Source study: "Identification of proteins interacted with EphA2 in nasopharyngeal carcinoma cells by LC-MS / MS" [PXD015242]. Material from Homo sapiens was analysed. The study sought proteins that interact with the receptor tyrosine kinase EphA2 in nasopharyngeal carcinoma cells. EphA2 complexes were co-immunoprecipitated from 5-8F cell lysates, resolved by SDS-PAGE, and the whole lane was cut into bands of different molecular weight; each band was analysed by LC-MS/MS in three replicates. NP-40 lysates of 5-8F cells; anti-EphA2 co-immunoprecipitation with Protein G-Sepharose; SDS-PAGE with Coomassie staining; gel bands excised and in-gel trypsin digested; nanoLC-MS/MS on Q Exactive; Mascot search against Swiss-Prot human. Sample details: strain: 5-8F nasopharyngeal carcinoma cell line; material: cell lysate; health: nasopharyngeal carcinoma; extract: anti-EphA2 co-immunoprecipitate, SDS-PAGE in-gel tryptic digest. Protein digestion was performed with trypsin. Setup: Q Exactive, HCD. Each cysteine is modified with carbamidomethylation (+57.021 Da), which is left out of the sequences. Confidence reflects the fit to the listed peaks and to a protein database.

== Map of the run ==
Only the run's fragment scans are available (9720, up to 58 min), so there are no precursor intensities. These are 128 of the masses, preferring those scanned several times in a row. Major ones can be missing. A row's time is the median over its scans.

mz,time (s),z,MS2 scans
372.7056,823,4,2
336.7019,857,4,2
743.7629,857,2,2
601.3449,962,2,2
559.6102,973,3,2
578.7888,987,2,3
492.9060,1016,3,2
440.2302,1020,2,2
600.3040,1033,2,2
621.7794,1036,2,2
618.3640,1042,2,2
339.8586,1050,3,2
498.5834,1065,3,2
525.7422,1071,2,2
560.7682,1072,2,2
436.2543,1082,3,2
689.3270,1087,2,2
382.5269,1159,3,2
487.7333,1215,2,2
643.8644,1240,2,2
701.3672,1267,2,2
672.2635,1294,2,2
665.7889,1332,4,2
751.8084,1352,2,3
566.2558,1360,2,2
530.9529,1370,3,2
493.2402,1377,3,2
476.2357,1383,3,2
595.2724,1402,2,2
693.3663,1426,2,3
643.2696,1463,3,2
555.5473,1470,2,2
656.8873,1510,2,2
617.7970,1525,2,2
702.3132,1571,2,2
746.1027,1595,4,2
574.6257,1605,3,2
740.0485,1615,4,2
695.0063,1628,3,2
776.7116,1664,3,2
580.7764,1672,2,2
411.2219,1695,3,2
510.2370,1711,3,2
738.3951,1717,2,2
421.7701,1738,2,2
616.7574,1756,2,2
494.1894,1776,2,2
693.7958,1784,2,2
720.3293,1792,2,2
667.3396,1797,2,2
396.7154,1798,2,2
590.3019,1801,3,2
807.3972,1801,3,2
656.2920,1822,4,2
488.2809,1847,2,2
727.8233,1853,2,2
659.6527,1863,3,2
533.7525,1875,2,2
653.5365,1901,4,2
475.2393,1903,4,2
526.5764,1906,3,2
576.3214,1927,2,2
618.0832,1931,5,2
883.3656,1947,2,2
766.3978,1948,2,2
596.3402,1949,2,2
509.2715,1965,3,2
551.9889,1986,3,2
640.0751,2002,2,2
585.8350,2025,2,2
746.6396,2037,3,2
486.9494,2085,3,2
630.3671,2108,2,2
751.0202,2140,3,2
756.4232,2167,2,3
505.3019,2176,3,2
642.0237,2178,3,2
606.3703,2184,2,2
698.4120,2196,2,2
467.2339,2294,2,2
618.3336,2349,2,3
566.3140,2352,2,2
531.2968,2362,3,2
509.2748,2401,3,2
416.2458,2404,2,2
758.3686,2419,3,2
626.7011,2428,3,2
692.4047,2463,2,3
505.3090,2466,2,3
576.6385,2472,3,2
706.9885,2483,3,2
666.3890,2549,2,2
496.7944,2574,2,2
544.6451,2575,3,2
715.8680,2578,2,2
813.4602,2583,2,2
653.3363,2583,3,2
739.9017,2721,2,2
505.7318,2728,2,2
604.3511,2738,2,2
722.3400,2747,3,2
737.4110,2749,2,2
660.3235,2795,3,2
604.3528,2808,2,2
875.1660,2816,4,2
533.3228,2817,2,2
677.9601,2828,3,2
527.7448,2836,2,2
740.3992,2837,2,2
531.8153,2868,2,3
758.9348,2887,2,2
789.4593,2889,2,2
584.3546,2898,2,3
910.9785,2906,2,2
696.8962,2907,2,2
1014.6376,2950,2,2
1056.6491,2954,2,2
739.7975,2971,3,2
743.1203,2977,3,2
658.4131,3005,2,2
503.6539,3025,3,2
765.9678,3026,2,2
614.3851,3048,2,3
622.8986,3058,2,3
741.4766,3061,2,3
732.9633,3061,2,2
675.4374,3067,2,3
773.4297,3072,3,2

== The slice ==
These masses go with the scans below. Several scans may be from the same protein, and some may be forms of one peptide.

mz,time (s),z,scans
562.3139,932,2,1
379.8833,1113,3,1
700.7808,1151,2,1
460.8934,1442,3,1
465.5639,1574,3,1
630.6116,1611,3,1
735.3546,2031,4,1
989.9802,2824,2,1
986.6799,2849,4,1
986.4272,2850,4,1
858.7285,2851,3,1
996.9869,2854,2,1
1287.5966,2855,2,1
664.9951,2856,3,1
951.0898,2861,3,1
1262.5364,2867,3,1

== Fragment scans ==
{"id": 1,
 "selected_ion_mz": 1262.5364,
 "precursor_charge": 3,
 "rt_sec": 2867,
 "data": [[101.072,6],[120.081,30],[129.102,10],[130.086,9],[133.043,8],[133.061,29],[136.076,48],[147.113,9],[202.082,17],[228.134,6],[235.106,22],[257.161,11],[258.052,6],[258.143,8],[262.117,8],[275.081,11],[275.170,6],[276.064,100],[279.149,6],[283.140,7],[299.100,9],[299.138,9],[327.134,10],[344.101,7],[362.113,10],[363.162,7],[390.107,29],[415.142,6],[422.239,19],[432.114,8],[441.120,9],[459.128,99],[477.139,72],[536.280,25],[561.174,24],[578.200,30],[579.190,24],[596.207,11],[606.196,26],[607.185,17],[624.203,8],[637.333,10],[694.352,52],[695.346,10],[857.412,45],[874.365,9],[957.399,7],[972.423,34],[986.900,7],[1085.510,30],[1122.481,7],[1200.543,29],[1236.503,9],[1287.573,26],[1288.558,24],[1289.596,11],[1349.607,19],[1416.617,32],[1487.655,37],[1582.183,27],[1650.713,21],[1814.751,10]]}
Peak annotations:
147.113  y1+ +K
275.170  y2+ +Q
422.239  y3+ +F
536.280  y4+ +N
637.333  y5+ +T
694.352  y6+ +G
857.412  y7+ +Y
972.423  y8+ +D
1085.510  y9+ +L
1200.543  y10+ +D
1287.573  y11+ +S
1416.617  y12+ +E
1487.655  y13+ +A
1650.713  y14+ +Y
276.064  b2+ +DC
390.107  b3+ +N
477.139  b4+ +S
624.203  b5+ +F
986.900  b18++
129.102  y1-H2O+
130.086  y1-NH3+
257.161  y2-H2O+
258.143  y2-NH3+
258.052  b2-H2O+
459.128  b4-H2O+
606.196  b5-H2O+
607.185  b5-NH3+
362.113  a3+
596.207  a5+
202.082  int. NS
228.134  int. NL
235.106  int. SF
262.117  int. FN
275.081  int. CN
283.140  int. PGGA
299.138  int. YY-CO
327.134  int. YY
363.162  int. TFN
101.072  immonium Q
120.081  immonium F
133.043  immonium C(cam)
136.076  immonium Y
Likeliest peptide: DCNSFPGGASSCKETFNLYYAESDLDYGTNFQK [99%]

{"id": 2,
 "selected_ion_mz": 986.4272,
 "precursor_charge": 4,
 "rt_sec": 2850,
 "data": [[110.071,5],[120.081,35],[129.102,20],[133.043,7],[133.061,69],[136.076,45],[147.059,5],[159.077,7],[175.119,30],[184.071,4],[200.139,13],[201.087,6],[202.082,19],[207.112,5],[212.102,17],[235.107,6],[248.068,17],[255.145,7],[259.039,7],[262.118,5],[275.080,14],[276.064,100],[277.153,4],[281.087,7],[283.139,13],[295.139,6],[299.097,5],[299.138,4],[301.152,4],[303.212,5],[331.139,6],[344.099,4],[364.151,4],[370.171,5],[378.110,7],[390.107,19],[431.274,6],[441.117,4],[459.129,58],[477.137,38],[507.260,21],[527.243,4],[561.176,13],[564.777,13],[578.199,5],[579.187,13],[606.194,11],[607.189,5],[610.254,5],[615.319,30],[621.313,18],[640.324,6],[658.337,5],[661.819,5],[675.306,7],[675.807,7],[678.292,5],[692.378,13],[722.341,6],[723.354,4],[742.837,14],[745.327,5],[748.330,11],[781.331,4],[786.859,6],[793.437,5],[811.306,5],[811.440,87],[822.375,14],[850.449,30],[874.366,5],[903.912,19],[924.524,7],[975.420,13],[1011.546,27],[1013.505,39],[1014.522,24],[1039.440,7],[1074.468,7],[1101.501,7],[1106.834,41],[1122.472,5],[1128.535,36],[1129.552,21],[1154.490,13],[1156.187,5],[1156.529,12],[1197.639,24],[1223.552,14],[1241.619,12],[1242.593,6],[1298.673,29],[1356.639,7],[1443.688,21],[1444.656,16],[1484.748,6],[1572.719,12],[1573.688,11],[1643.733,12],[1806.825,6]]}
Compared with scan 1, this peptide measures about 157.09 Da heavier. The peaks in common include scan 1's b2+, b3+ and b4+.
Peak annotations:
175.119  y1+ +R
303.212  y2+ +K
431.274  y3+ +Q
692.378  y5+ +NF
793.437  y6+ +T
850.449  y7+ +G
1013.505  y8+ +Y
507.260  y8++
1128.535  y9+ +D
564.777  y9++
1241.619  y10+ +L
621.313  y10++
1356.639  y11+ +D
1443.688  y12+ +S
722.341  y12++
1572.719  y13+ +E
786.859  y13++
1643.733  y14+ +A
822.375  y14++
1806.825  y15+ +Y
903.912  y15++
1223.552  y20++
1156.187  y30+++
276.064  b2+ +DC
390.107  b3+ +N
477.137  b4+ +S
459.129  b4-H2O+
606.194  b5-H2O+
607.189  b5-NH3+
248.068  a2+
159.077  int. AS
184.071  int. NS-H2O
201.087  int. AE
202.082  int. NS
207.112  int. SF-CO
212.102  int. PGG
235.107  int. SF
262.118  int. NF
275.080  int. CN
277.153  int. LY
283.139  int. PGGA
364.151  int. TFN[+0.9840]
370.171  int. PGGAS
120.081  immonium F
133.043  immonium C(cam)
136.076  immonium Y
1156.529  y30+++ iso1
Likeliest peptide: DCNSFPGGASSCKETFN[+0.9840]LYYAESDLDYGTNFQKR [55%]; DCNSFPGGASSCKETFNLYYAESDLDYGTNFQKR with an M+1 precursor [35%]

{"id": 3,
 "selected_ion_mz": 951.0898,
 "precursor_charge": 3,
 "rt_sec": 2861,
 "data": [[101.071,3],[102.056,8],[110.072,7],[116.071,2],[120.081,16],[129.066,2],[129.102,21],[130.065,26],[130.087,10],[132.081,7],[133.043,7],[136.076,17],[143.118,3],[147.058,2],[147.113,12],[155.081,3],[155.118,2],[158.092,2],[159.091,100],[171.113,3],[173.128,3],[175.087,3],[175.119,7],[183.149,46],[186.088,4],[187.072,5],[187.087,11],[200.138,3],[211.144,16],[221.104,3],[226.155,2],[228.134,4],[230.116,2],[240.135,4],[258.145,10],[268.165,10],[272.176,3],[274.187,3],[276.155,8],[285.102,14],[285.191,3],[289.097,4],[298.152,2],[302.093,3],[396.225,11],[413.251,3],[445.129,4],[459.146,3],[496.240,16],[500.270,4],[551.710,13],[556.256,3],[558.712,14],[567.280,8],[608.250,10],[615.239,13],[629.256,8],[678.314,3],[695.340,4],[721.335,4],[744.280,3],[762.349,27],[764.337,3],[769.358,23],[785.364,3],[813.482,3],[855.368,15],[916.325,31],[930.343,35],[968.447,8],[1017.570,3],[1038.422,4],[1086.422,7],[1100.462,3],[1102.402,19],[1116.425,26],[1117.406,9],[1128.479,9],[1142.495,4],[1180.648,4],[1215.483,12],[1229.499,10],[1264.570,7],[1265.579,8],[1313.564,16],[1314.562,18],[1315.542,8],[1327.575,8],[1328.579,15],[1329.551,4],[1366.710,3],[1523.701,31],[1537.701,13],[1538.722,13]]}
Peak annotations: nothing assigned
Likeliest peptide: unidentified

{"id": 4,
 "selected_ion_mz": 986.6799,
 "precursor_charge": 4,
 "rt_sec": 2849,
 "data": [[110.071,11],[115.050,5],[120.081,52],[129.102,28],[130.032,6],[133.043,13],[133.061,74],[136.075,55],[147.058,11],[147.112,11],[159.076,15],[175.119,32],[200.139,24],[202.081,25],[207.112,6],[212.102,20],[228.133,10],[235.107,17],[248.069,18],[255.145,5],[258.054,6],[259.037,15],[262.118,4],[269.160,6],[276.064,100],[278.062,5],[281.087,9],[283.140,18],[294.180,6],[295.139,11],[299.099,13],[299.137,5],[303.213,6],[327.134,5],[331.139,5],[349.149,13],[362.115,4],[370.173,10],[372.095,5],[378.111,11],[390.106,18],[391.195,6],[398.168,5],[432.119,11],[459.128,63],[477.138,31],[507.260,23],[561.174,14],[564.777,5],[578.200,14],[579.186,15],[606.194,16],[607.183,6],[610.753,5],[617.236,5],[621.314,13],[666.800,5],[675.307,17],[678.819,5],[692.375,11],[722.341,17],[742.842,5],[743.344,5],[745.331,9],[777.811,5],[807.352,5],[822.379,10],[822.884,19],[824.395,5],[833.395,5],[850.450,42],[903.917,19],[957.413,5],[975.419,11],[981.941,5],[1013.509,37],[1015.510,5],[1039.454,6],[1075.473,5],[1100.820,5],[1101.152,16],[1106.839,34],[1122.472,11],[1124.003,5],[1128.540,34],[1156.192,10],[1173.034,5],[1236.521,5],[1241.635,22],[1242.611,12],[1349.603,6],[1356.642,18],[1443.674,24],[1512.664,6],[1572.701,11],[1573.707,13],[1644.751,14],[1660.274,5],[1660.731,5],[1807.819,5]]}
Peak annotations:
175.119  y1+ +R
303.213  y2+ +K
692.375  y5+ +NFQ
850.450  y7+ +GT
1013.509  y8+ +Y
507.260  y8++
1128.540  y9+ +D
564.777  y9++
1241.635  y10+ +L
621.314  y10++
1356.642  y11+ +D
678.819  y11++
1443.674  y12+ +S
722.341  y12++
1572.701  y13+ +E
822.379  y14++ +A
903.917  y15++ +Y
1106.839  y29+++
276.064  b2+ +DC
390.106  b3+ +N
477.138  b4+ +S
1573.707  y27-H2O++
258.054  b2-H2O+
372.095  b3-H2O+
459.128  b4-H2O+
606.194  b5-H2O+
607.183  b5-NH3+
248.069  a2+
362.115  a3+
981.941  precursor-NH3++++
115.050  int. GG
159.076  int. AS
200.139  int. NL-CO
202.081  int. NS
207.112  int. SF-CO
212.102  int. PGG
228.133  int. NL
235.107  int. SF
262.118  int. FN
283.140  int. PGGA
299.137  int. YY-CO
327.134  int. YY
331.139  int. NSF-H2O
349.149  int. NSF
370.173  int. PGGAS
391.195  int. NLY
398.168  int. YYA
120.081  immonium F
133.043  immonium C(cam)
136.075  immonium Y
822.884  y14++ iso1
Likeliest peptide: DCNSFPGGASSCKETFNLYYAESDLDYGTNFQKR with an M+2 precursor [70%]; DCNSFPGGASSCKETFN[+0.9840]LYYAESDLDYGTNFQKR with an M+1 precursor [20%]

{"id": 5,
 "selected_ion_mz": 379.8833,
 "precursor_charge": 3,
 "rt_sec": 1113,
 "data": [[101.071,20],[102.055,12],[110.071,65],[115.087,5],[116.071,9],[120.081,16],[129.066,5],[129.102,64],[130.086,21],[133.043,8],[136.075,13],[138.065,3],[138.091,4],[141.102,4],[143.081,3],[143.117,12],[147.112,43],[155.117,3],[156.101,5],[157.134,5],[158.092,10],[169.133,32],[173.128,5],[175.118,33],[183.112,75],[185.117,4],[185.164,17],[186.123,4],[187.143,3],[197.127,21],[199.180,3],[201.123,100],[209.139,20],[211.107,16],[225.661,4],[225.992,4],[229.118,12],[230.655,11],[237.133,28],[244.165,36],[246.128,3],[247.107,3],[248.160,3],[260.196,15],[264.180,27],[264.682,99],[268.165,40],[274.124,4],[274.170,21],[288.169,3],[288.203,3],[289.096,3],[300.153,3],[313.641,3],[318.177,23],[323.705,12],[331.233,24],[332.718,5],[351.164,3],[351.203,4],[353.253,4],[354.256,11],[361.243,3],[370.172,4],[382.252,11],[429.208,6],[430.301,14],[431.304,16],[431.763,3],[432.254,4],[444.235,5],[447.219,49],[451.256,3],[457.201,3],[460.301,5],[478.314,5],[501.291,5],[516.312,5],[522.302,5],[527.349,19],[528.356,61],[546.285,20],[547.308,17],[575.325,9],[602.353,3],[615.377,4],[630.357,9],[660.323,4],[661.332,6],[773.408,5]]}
Peak annotations:
175.118  y1+ +R
318.177  y2+ +E[+14.0157]
447.219  y3+ +E
546.285  y4+ +V
660.323  y5+ +N
773.408  y6+ +L
451.256  y7++ +K
237.133  b2+ +HV
478.314  b4+ +KL
158.092  y1-NH3+
429.208  y3-H2O+
460.301  b4-H2O+
230.655  b4-H2O++
575.325  b5-NH3+
288.169  b5-NH3++
209.139  a2+
102.055  immonium E
110.071  immonium H
Likeliest peptide: HVKLNVEE[+14.0157]R [85%]

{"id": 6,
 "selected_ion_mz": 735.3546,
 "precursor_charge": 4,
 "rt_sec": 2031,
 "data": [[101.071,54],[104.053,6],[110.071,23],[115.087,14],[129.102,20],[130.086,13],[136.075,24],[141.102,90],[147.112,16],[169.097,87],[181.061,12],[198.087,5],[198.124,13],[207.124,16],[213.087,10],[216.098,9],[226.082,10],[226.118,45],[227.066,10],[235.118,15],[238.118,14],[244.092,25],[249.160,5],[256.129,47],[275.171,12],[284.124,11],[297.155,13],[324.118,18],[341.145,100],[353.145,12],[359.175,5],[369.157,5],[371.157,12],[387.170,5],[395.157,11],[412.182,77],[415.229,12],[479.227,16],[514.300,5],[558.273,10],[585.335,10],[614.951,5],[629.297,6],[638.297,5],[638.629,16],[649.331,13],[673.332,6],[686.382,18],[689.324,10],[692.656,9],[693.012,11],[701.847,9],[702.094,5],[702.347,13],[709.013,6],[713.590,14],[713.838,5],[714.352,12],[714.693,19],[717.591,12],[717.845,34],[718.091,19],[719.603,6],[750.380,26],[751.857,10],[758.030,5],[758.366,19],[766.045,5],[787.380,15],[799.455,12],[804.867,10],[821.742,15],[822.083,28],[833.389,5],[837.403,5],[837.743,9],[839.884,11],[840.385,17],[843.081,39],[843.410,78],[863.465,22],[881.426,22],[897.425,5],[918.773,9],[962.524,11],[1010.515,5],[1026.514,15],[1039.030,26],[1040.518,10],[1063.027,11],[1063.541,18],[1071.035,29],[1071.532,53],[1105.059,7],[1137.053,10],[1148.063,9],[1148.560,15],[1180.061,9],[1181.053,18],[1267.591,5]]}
Peak annotations:
147.112  y1+ +K
275.171  y3+ +GA
479.227  y5+ +GM[+15.9949]
649.331  y7+ +AV
750.380  y8+ +T
863.465  y9+ +L
1026.514  y10+ +Y
1071.035  y20++
714.352  y20+++
758.030  y21+++ +M
1180.061  y22++ +S
843.081  y24+++ +PA
881.426  y25+++ +D
717.591  y27++++ +PQ
169.097  b2+ +AP
297.155  b3+ +Q
412.182  b4+ +D
839.884  b16++
638.297  b18+++ +PH
692.656  b19+++ +Y
1181.053  b22++ +LTA
129.102  y1-H2O+
130.086  y1-NH3+
415.229  y5-CH4SO+
514.300  y6-CH4SO+
585.335  y7-CH4SO+
686.382  y8-CH4SO+
962.524  y10-CH4SO+
1039.030  y20-CH4SO++
1148.063  y22-CH4SO++
395.157  b4-NH3+
141.102  a2+
238.118  int. PAS-H2O
256.129  int. PAS
284.124  int. DPA
341.145  int. PQD
371.157  int. DPAS
387.170  int. PASM
101.071  immonium Q
104.053  immonium M
110.071  immonium H
136.075  immonium Y
714.693  y20+++ iso1
717.845  y27++++ iso1
718.091  y27++++ iso2
840.385  b16++ iso1
843.410  y24+++ iso1
1071.532  y20++ iso1
1148.560  y22-CH4SO++ iso1
Likeliest peptide: APQDPASMPCTR[+14.0157]PPSAPHYLTAVGM[+15.9949]GAK [80%]

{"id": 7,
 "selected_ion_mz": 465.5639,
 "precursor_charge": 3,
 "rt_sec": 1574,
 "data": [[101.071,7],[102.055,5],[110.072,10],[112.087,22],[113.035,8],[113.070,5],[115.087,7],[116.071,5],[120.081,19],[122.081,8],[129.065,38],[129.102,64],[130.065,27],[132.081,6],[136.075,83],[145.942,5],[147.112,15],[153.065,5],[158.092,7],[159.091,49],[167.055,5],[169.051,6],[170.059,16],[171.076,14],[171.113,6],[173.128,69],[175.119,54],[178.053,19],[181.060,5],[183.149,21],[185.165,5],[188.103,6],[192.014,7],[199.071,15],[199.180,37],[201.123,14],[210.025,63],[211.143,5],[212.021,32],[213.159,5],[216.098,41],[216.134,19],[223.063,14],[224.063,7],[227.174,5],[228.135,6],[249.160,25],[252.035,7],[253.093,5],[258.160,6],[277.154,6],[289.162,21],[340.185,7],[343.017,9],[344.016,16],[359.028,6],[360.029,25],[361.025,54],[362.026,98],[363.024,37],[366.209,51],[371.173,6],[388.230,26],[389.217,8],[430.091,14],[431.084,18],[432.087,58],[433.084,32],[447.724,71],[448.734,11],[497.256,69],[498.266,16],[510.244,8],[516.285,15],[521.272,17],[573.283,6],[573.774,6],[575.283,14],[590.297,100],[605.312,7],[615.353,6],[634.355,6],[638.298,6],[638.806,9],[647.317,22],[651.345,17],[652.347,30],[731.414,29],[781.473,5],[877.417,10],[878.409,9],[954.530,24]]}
Peak annotations:
175.119  y1+ +R
389.217  y3+ +AE[+14.0157]
575.283  y5+ +GE
447.724  y7++ +YR
497.256  y8++ +V
590.297  y9++ +W
647.317  y10++ +N
216.098  b2+ +TN
877.417  b7+
158.092  y1-NH3+
638.806  y10-NH3++
199.071  b2-NH3+
188.103  a2+
102.055  immonium E
112.087  immonium R-NH3
136.075  immonium Y
159.091  immonium W
Likeliest peptide: TNWVYRGEAE[+14.0157]R [65%]; TNWVYRGE[+14.0157]AER [20%]

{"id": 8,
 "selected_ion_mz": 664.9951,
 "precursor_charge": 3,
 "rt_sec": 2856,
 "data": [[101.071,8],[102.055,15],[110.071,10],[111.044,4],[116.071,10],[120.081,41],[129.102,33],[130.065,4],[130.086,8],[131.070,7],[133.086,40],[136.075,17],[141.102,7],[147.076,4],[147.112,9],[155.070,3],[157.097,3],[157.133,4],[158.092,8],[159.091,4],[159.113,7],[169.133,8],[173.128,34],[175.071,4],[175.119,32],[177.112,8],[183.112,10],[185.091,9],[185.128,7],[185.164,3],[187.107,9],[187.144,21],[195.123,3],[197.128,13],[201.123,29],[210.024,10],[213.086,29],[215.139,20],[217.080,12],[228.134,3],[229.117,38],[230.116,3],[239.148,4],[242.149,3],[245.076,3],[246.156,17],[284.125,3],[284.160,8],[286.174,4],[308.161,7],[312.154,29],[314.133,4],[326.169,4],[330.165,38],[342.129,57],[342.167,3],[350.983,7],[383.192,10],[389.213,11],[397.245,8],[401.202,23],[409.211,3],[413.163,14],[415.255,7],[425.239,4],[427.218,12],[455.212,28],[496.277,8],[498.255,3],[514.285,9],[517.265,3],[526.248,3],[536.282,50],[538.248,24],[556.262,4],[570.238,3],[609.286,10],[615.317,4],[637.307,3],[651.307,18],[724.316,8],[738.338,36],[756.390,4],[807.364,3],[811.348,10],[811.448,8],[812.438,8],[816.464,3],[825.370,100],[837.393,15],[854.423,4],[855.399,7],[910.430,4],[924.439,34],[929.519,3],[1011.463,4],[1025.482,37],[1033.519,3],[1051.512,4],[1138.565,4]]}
Peak annotations:
175.119  y1+ +R
246.156  y2+ +A
389.213  y3+ +E[+14.0157]
536.282  y4+ +F
651.307  y5+ +D
738.338  y6+ +S
825.370  y7+ +S
924.439  y8+ +V
1025.482  y9+ +T
1138.565  y10+ +I
229.117  b2+ +ID
330.165  b3+ +T
514.285  b5+ +IA
855.399  b8+ +PDE
158.092  y1-NH3+
807.364  y7-H2O+
312.154  b3-H2O+
425.239  b4-H2O+
496.277  b5-H2O+
837.393  b8-H2O+
201.123  a2+
147.076  int. SS-CO
157.133  int. IA-CO
159.113  int. VS-CO
175.071  int. SS
185.091  int. PD-CO
185.128  int. IA
187.107  int. VS
187.144  int. TI-CO
197.128  int. TI-H2O
213.086  int. PD
215.139  int. TI
217.080  int. DT
245.076  int. DE
284.125  int. APD
286.174  int. TIA
342.129  int. PDE
401.202  int. DTIA
413.163  int. APDE
455.212  int. PDEI
556.262  int. PDEIT
102.055  immonium E
120.081  immonium F
Likeliest peptide: IDTIAPDEITVSSDFE[+14.0157]AR [90%]

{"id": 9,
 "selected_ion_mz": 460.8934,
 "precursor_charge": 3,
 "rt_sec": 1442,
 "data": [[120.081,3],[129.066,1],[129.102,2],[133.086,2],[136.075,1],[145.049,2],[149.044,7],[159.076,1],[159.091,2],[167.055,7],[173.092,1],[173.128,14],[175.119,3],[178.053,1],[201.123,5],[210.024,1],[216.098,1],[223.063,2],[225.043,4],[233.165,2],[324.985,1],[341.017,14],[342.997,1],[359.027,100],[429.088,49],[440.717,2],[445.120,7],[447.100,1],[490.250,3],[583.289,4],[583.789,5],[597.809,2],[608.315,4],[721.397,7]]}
Peak annotations:
175.119  y1+ +R
440.717  y7++
490.250  y8++ +V
583.289  y9++ +W
216.098  b2+ +TN
136.075  immonium Y
159.091  immonium W
583.789  y9++ iso1
Likeliest peptide: TNWVYRGEAER [90%]

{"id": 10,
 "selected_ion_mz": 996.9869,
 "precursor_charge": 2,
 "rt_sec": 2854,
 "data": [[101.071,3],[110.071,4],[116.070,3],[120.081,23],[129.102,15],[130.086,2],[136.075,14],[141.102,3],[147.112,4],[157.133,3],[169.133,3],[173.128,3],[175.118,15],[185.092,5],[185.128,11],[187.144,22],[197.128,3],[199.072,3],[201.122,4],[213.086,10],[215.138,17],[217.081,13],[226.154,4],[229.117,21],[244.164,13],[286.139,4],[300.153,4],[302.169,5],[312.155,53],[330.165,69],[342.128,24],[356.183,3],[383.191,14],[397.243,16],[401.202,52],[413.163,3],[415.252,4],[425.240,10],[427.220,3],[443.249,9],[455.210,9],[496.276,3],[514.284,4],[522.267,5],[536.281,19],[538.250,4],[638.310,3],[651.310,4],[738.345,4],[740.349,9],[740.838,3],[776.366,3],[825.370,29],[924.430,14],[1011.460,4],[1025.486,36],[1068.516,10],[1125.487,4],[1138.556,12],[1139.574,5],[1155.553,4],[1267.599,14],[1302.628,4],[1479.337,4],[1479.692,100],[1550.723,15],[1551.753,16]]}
Same neutral mass as scan 8, in a different charge state and at about the same time. Shared peaks include scan 8's b5+, y1+, y4+, y5+, y6+, y7+, y8+ and y9+.
Peak annotations:
175.118  y1+ +R
536.281  y4+ +FE[+14.0157]A
651.310  y5+ +D
738.345  y6+ +S
825.370  y7+ +S
924.430  y8+ +V
1025.486  y9+ +T
1479.692  y13+
740.349  y13++
1550.723  y14+ +A
229.117  b2+ +ID
330.165  b3+ +T
443.249  b4+ +I
514.284  b5+ +A
312.155  b3-H2O+
425.240  b4-H2O+
496.276  b5-H2O+
201.122  a2+
302.169  a3+
415.252  a4+
157.133  int. IA-CO
185.092  int. PD-CO
185.128  int. IA
187.144  int. TI-CO
197.128  int. TI-H2O
199.072  int. DT-H2O
213.086  int. PD
215.138  int. TI
217.081  int. DT
342.128  int. PDE
401.202  int. DTIA
413.163  int. APDE
455.210  int. PDEI
120.081  immonium F
Likeliest peptide: IDTIAPDEITVSSDFE[+14.0157]AR [75%]; IDTIAPDEITVSSD[+14.0157]FEAR [10%]

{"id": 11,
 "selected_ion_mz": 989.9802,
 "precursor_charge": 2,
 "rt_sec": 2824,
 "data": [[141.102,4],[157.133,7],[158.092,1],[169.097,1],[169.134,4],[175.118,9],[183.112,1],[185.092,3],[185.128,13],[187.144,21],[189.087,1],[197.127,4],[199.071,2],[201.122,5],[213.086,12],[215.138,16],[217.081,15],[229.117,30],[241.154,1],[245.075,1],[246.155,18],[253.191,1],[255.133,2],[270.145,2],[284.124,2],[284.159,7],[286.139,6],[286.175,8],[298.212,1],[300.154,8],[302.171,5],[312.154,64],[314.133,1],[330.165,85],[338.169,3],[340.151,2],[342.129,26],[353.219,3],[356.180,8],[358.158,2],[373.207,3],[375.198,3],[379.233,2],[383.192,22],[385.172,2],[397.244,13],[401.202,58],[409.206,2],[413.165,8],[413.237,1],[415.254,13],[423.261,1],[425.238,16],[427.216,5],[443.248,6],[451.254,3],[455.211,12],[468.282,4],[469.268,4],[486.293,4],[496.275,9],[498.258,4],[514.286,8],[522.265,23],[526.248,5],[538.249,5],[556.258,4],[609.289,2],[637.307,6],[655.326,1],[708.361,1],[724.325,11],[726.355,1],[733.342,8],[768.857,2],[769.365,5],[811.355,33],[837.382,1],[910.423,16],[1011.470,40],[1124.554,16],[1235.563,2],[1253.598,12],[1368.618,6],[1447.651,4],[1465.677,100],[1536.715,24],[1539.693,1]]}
Relative to scan 8, the neutral mass is about 14.02 Da lighter. Recurring here: that scan's b2+, b3+, b5+, y1+ and y2+. Shifted by that mass: scan 8's y3+ to 375.198, y4+ to 522.265, y6+ to 724.325, y7+ to 811.355, y8+ to 910.423.
Peak annotations:
175.118  y1+ +R
246.155  y2+ +A
375.198  y3+ +E
522.265  y4+ +F
724.325  y6+ +SD
811.355  y7+ +S
910.423  y8+ +V
1011.470  y9+ +T
1124.554  y10+ +I
1253.598  y11+ +E
1368.618  y12+ +D
1465.677  y13+ +P
733.342  y13++
1536.715  y14+ +A
768.857  y14++
229.117  b2+ +ID
330.165  b3+ +T
443.248  b4+ +I
514.286  b5+ +A
158.092  y1-NH3+
312.154  b3-H2O+
425.238  b4-H2O+
496.275  b5-H2O+
708.361  b7-H2O+
201.122  a2+
302.171  a3+
415.254  a4+
486.293  a5+
141.102  int. AP-CO
157.133  int. IA-CO
169.097  int. AP
185.092  int. PD-CO
185.128  int. IA
187.144  int. TI-CO
189.087  int. DT-CO
197.127  int. TI-H2O
199.071  int. DT-H2O
213.086  int. PD
215.138  int. TI
217.081  int. DT
245.075  int. DE
284.124  int. APD
286.175  int. TIA
340.151  int. DEI-H2O
342.129  int. PDE
358.158  int. DEI
401.202  int. DTIA
413.165  int. APDE
455.211  int. PDEI
556.258  int. PDEIT
655.326  int. PDEITV
Likeliest peptide: IDTIAPDEITVSSDFEAR [99%]

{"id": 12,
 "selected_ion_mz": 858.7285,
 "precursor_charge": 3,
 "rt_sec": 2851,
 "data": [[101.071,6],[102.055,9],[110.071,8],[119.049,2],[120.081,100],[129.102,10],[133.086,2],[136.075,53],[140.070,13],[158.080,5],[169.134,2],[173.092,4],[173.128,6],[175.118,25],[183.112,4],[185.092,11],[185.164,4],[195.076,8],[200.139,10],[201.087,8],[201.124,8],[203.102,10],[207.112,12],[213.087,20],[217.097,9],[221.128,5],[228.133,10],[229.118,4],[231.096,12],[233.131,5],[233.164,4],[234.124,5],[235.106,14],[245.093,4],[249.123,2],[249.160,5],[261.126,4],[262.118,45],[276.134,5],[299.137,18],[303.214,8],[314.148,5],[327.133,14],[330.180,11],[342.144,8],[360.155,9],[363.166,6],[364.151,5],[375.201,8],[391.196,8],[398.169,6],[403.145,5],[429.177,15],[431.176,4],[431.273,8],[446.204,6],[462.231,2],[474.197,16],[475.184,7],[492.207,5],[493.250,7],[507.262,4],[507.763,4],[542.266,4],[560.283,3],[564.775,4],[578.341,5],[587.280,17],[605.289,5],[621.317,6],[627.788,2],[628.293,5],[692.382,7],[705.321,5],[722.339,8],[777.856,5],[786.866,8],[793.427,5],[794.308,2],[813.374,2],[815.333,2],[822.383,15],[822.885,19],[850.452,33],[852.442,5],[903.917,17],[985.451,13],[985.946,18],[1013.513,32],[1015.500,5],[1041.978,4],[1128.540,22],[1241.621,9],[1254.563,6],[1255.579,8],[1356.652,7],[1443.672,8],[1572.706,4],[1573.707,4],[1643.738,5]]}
Peak annotations:
175.118  y1+ +R
303.214  y2+ +K
431.273  y3+ +Q
578.341  y4+ +F
692.382  y5+ +N
793.427  y6+ +T
850.452  y7+ +G
1013.513  y8+ +Y
507.262  y8++
1128.540  y9+ +D
564.775  y9++
1241.621  y10+ +L
621.317  y10++
1356.652  y11+ +D
1443.672  y12+ +S
722.339  y12++
1572.706  y13+ +E
786.866  y13++
1643.738  y14+ +A
822.383  y14++
903.917  y15++ +Y
985.451  y16++ +Y
1041.978  y17++ +L
231.096  b2+ +ET
492.207  b4+ +FN
605.289  b5+ +L
777.856  y13-H2O++
813.374  y14-H2O++
213.087  b2-H2O+
360.155  b3-H2O+
474.197  b4-H2O+
475.184  b4-NH3+
587.280  b5-H2O+
102.055  a1+
203.102  a2+
173.092  int. AE-CO
200.139  int. NL-CO
201.087  int. AE
201.124  int. DL-CO
207.112  int. YA-CO
221.128  int. TF-CO
228.133  int. NL
229.118  int. DL
234.124  int. FN-CO
235.106  int. YA
249.123  int. TF
262.118  int. FN
276.134  int. FQ
299.137  int. YY-CO
327.133  int. YY
363.166  int. TFN
364.151  int. YAE
375.201  int. FNL
391.196  int. NLY
398.169  int. YYA
403.145  int. AESD
431.176  int. SDLD
101.071  immonium Q
120.081  immonium F
136.075  immonium Y
507.763  y8++ iso1
822.885  y14++ iso1
985.946  y16++ iso1
1573.707  y13+ iso1
Likeliest peptide: ETFNLYYAESDLDYGTNFQKR [99%]

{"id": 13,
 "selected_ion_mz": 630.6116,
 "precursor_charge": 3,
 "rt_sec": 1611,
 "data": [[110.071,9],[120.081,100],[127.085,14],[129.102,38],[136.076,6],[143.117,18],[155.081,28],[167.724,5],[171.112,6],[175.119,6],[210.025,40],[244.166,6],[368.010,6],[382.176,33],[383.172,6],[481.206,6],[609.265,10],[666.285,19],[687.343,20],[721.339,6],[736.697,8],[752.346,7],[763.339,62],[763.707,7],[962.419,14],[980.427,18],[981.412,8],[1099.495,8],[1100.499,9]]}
Peak annotations:
481.206  y4+
609.265  y6+ +GA
666.285  y7+ +G
763.339  y8+ +P
382.176  y8++
980.427  b8+
129.102  y1-H2O+
962.419  b8-H2O+
127.085  int. PG-CO
155.081  int. PG
120.081  immonium F
Likeliest peptide: FTVRDCNSFPGGASSCK [90%]

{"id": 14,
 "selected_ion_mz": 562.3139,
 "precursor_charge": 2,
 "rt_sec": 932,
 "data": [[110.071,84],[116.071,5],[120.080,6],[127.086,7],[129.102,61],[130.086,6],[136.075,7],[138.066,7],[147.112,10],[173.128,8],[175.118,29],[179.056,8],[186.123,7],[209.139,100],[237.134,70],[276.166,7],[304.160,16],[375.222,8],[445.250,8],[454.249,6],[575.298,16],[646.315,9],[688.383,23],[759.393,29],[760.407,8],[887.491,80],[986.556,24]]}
Against scan 5, this peptide measures about 14.01 Da lighter. Shared peaks include scan 5's b2+ and y1+. Moved by the same mass: that scan's y2+ to 304.160, y5+ to 646.315, y6+ to 759.393.
Peak annotations:
175.118  y1+ +R
304.160  y2+ +E
646.315  y5+ +NVE
759.393  y6+ +L
887.491  y7+ +K
986.556  y8+ +V
237.134  b2+ +HV
209.139  a2+
110.071  immonium H
Likeliest peptide: HVKLNVEER [99%]

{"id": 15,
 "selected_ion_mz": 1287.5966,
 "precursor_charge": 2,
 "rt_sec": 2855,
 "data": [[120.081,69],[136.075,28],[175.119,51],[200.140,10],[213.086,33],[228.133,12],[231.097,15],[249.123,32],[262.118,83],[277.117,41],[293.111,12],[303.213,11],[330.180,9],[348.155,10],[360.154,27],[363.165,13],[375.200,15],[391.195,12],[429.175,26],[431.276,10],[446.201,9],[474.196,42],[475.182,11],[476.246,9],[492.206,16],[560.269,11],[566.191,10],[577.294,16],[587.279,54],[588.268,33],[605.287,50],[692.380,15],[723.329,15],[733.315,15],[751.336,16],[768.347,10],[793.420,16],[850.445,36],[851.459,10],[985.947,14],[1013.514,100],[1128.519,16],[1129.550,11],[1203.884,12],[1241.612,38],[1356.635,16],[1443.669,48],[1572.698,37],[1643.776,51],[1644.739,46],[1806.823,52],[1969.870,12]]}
Same neutral mass as scan 12, in a different charge state and at about the same time. The peaks in common include scan 12's y6+, y7+, y8+, y9+, y10+, y11+, y12+ and y13+.
Peak annotations:
175.119  y1+ +R
303.213  y2+ +K
431.276  y3+ +Q
692.380  y5+ +NF
793.420  y6+ +T
850.445  y7+ +G
1013.514  y8+ +Y
1128.519  y9+ +D
1241.612  y10+ +L
1356.635  y11+ +D
1443.669  y12+ +S
1572.698  y13+ +E
1643.776  y14+ +A
1806.823  y15+ +Y
1969.870  y16+ +Y
231.097  b2+ +ET
492.206  b4+ +FN
605.287  b5+ +L
768.347  b6+ +Y
213.086  b2-H2O+
360.154  b3-H2O+
474.196  b4-H2O+
475.182  b4-NH3+
587.279  b5-H2O+
588.268  b5-NH3+
751.336  b6-NH3+
577.294  a5+
228.133  int. NL
249.123  int. TF
262.118  int. FN
363.165  int. TFN
375.200  int. FNL
391.195  int. NLY
476.246  int. TFNL
120.081  immonium F
136.075  immonium Y
Likeliest peptide: ETFNLYYAESDLDYGTNFQKR [99%]

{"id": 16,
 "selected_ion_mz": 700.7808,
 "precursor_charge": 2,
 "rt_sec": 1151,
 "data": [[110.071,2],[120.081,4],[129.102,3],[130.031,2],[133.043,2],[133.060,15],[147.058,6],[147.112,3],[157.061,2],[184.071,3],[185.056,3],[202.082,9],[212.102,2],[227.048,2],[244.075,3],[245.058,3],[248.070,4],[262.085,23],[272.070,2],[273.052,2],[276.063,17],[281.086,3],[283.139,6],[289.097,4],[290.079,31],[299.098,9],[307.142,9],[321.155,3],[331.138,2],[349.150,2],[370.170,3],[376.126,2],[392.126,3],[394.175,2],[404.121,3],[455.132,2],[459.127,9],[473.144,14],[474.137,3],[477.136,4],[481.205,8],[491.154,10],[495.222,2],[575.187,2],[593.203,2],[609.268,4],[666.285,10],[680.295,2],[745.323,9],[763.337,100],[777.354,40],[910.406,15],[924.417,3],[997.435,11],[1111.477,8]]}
Peak annotations: nothing assigned
Likeliest peptide: unknown

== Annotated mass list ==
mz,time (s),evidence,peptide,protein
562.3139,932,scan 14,HVKLNVEER,EPHA2
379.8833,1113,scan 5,HVKLNVEE[+14.0157]R,EPHA2
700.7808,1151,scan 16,not assigned,-
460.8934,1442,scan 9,TNWVYRGEAER,EPHA2
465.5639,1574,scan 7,TNWVYRGEAE[+14.0157]R (site uncertain),EPHA2
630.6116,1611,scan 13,FTVRDCNSFPGGASSCK,EPHA2
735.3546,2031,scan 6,APQDPASMPCTR[+14.0157]PPSAPHYLTAVGM[+15.9949]GAK (uncertain),"EPHA2, if the peptide is right"
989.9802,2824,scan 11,IDTIAPDEITVSSDFEAR,EPHA2
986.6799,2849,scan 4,DCNSFPGGASSCKETFNLYYAESDLDYGTNFQKR with an M+2 precursor (uncertain),EPHA2
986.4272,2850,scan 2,DCNSFPGGASSCKETFN[+0.9840]LYYAESDLDYGTNFQKR (uncertain),EPHA2
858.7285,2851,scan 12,ETFNLYYAESDLDYGTNFQKR,EPHA2
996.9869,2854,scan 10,IDTIAPDEITVSSDFE[+14.0157]AR (site uncertain),EPHA2
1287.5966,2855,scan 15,ETFNLYYAESDLDYGTNFQKR,EPHA2
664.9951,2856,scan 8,IDTIAPDEITVSSDFE[+14.0157]AR,EPHA2
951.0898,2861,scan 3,not assigned,-
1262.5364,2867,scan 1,DCNSFPGGASSCKETFNLYYAESDLDYGTNFQK,EPHA2

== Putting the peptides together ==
- Scans 1, 2, 4, 5, 7, 8, 9, 10, 11, 12, 13, 14 and 15: 7 peptides of Ephrin type-A receptor 2 (EPHA2, P29317). These scans cover residues 83-93, 100-137 and 142-168 of its 976 residues. Scan 6 may belong here too.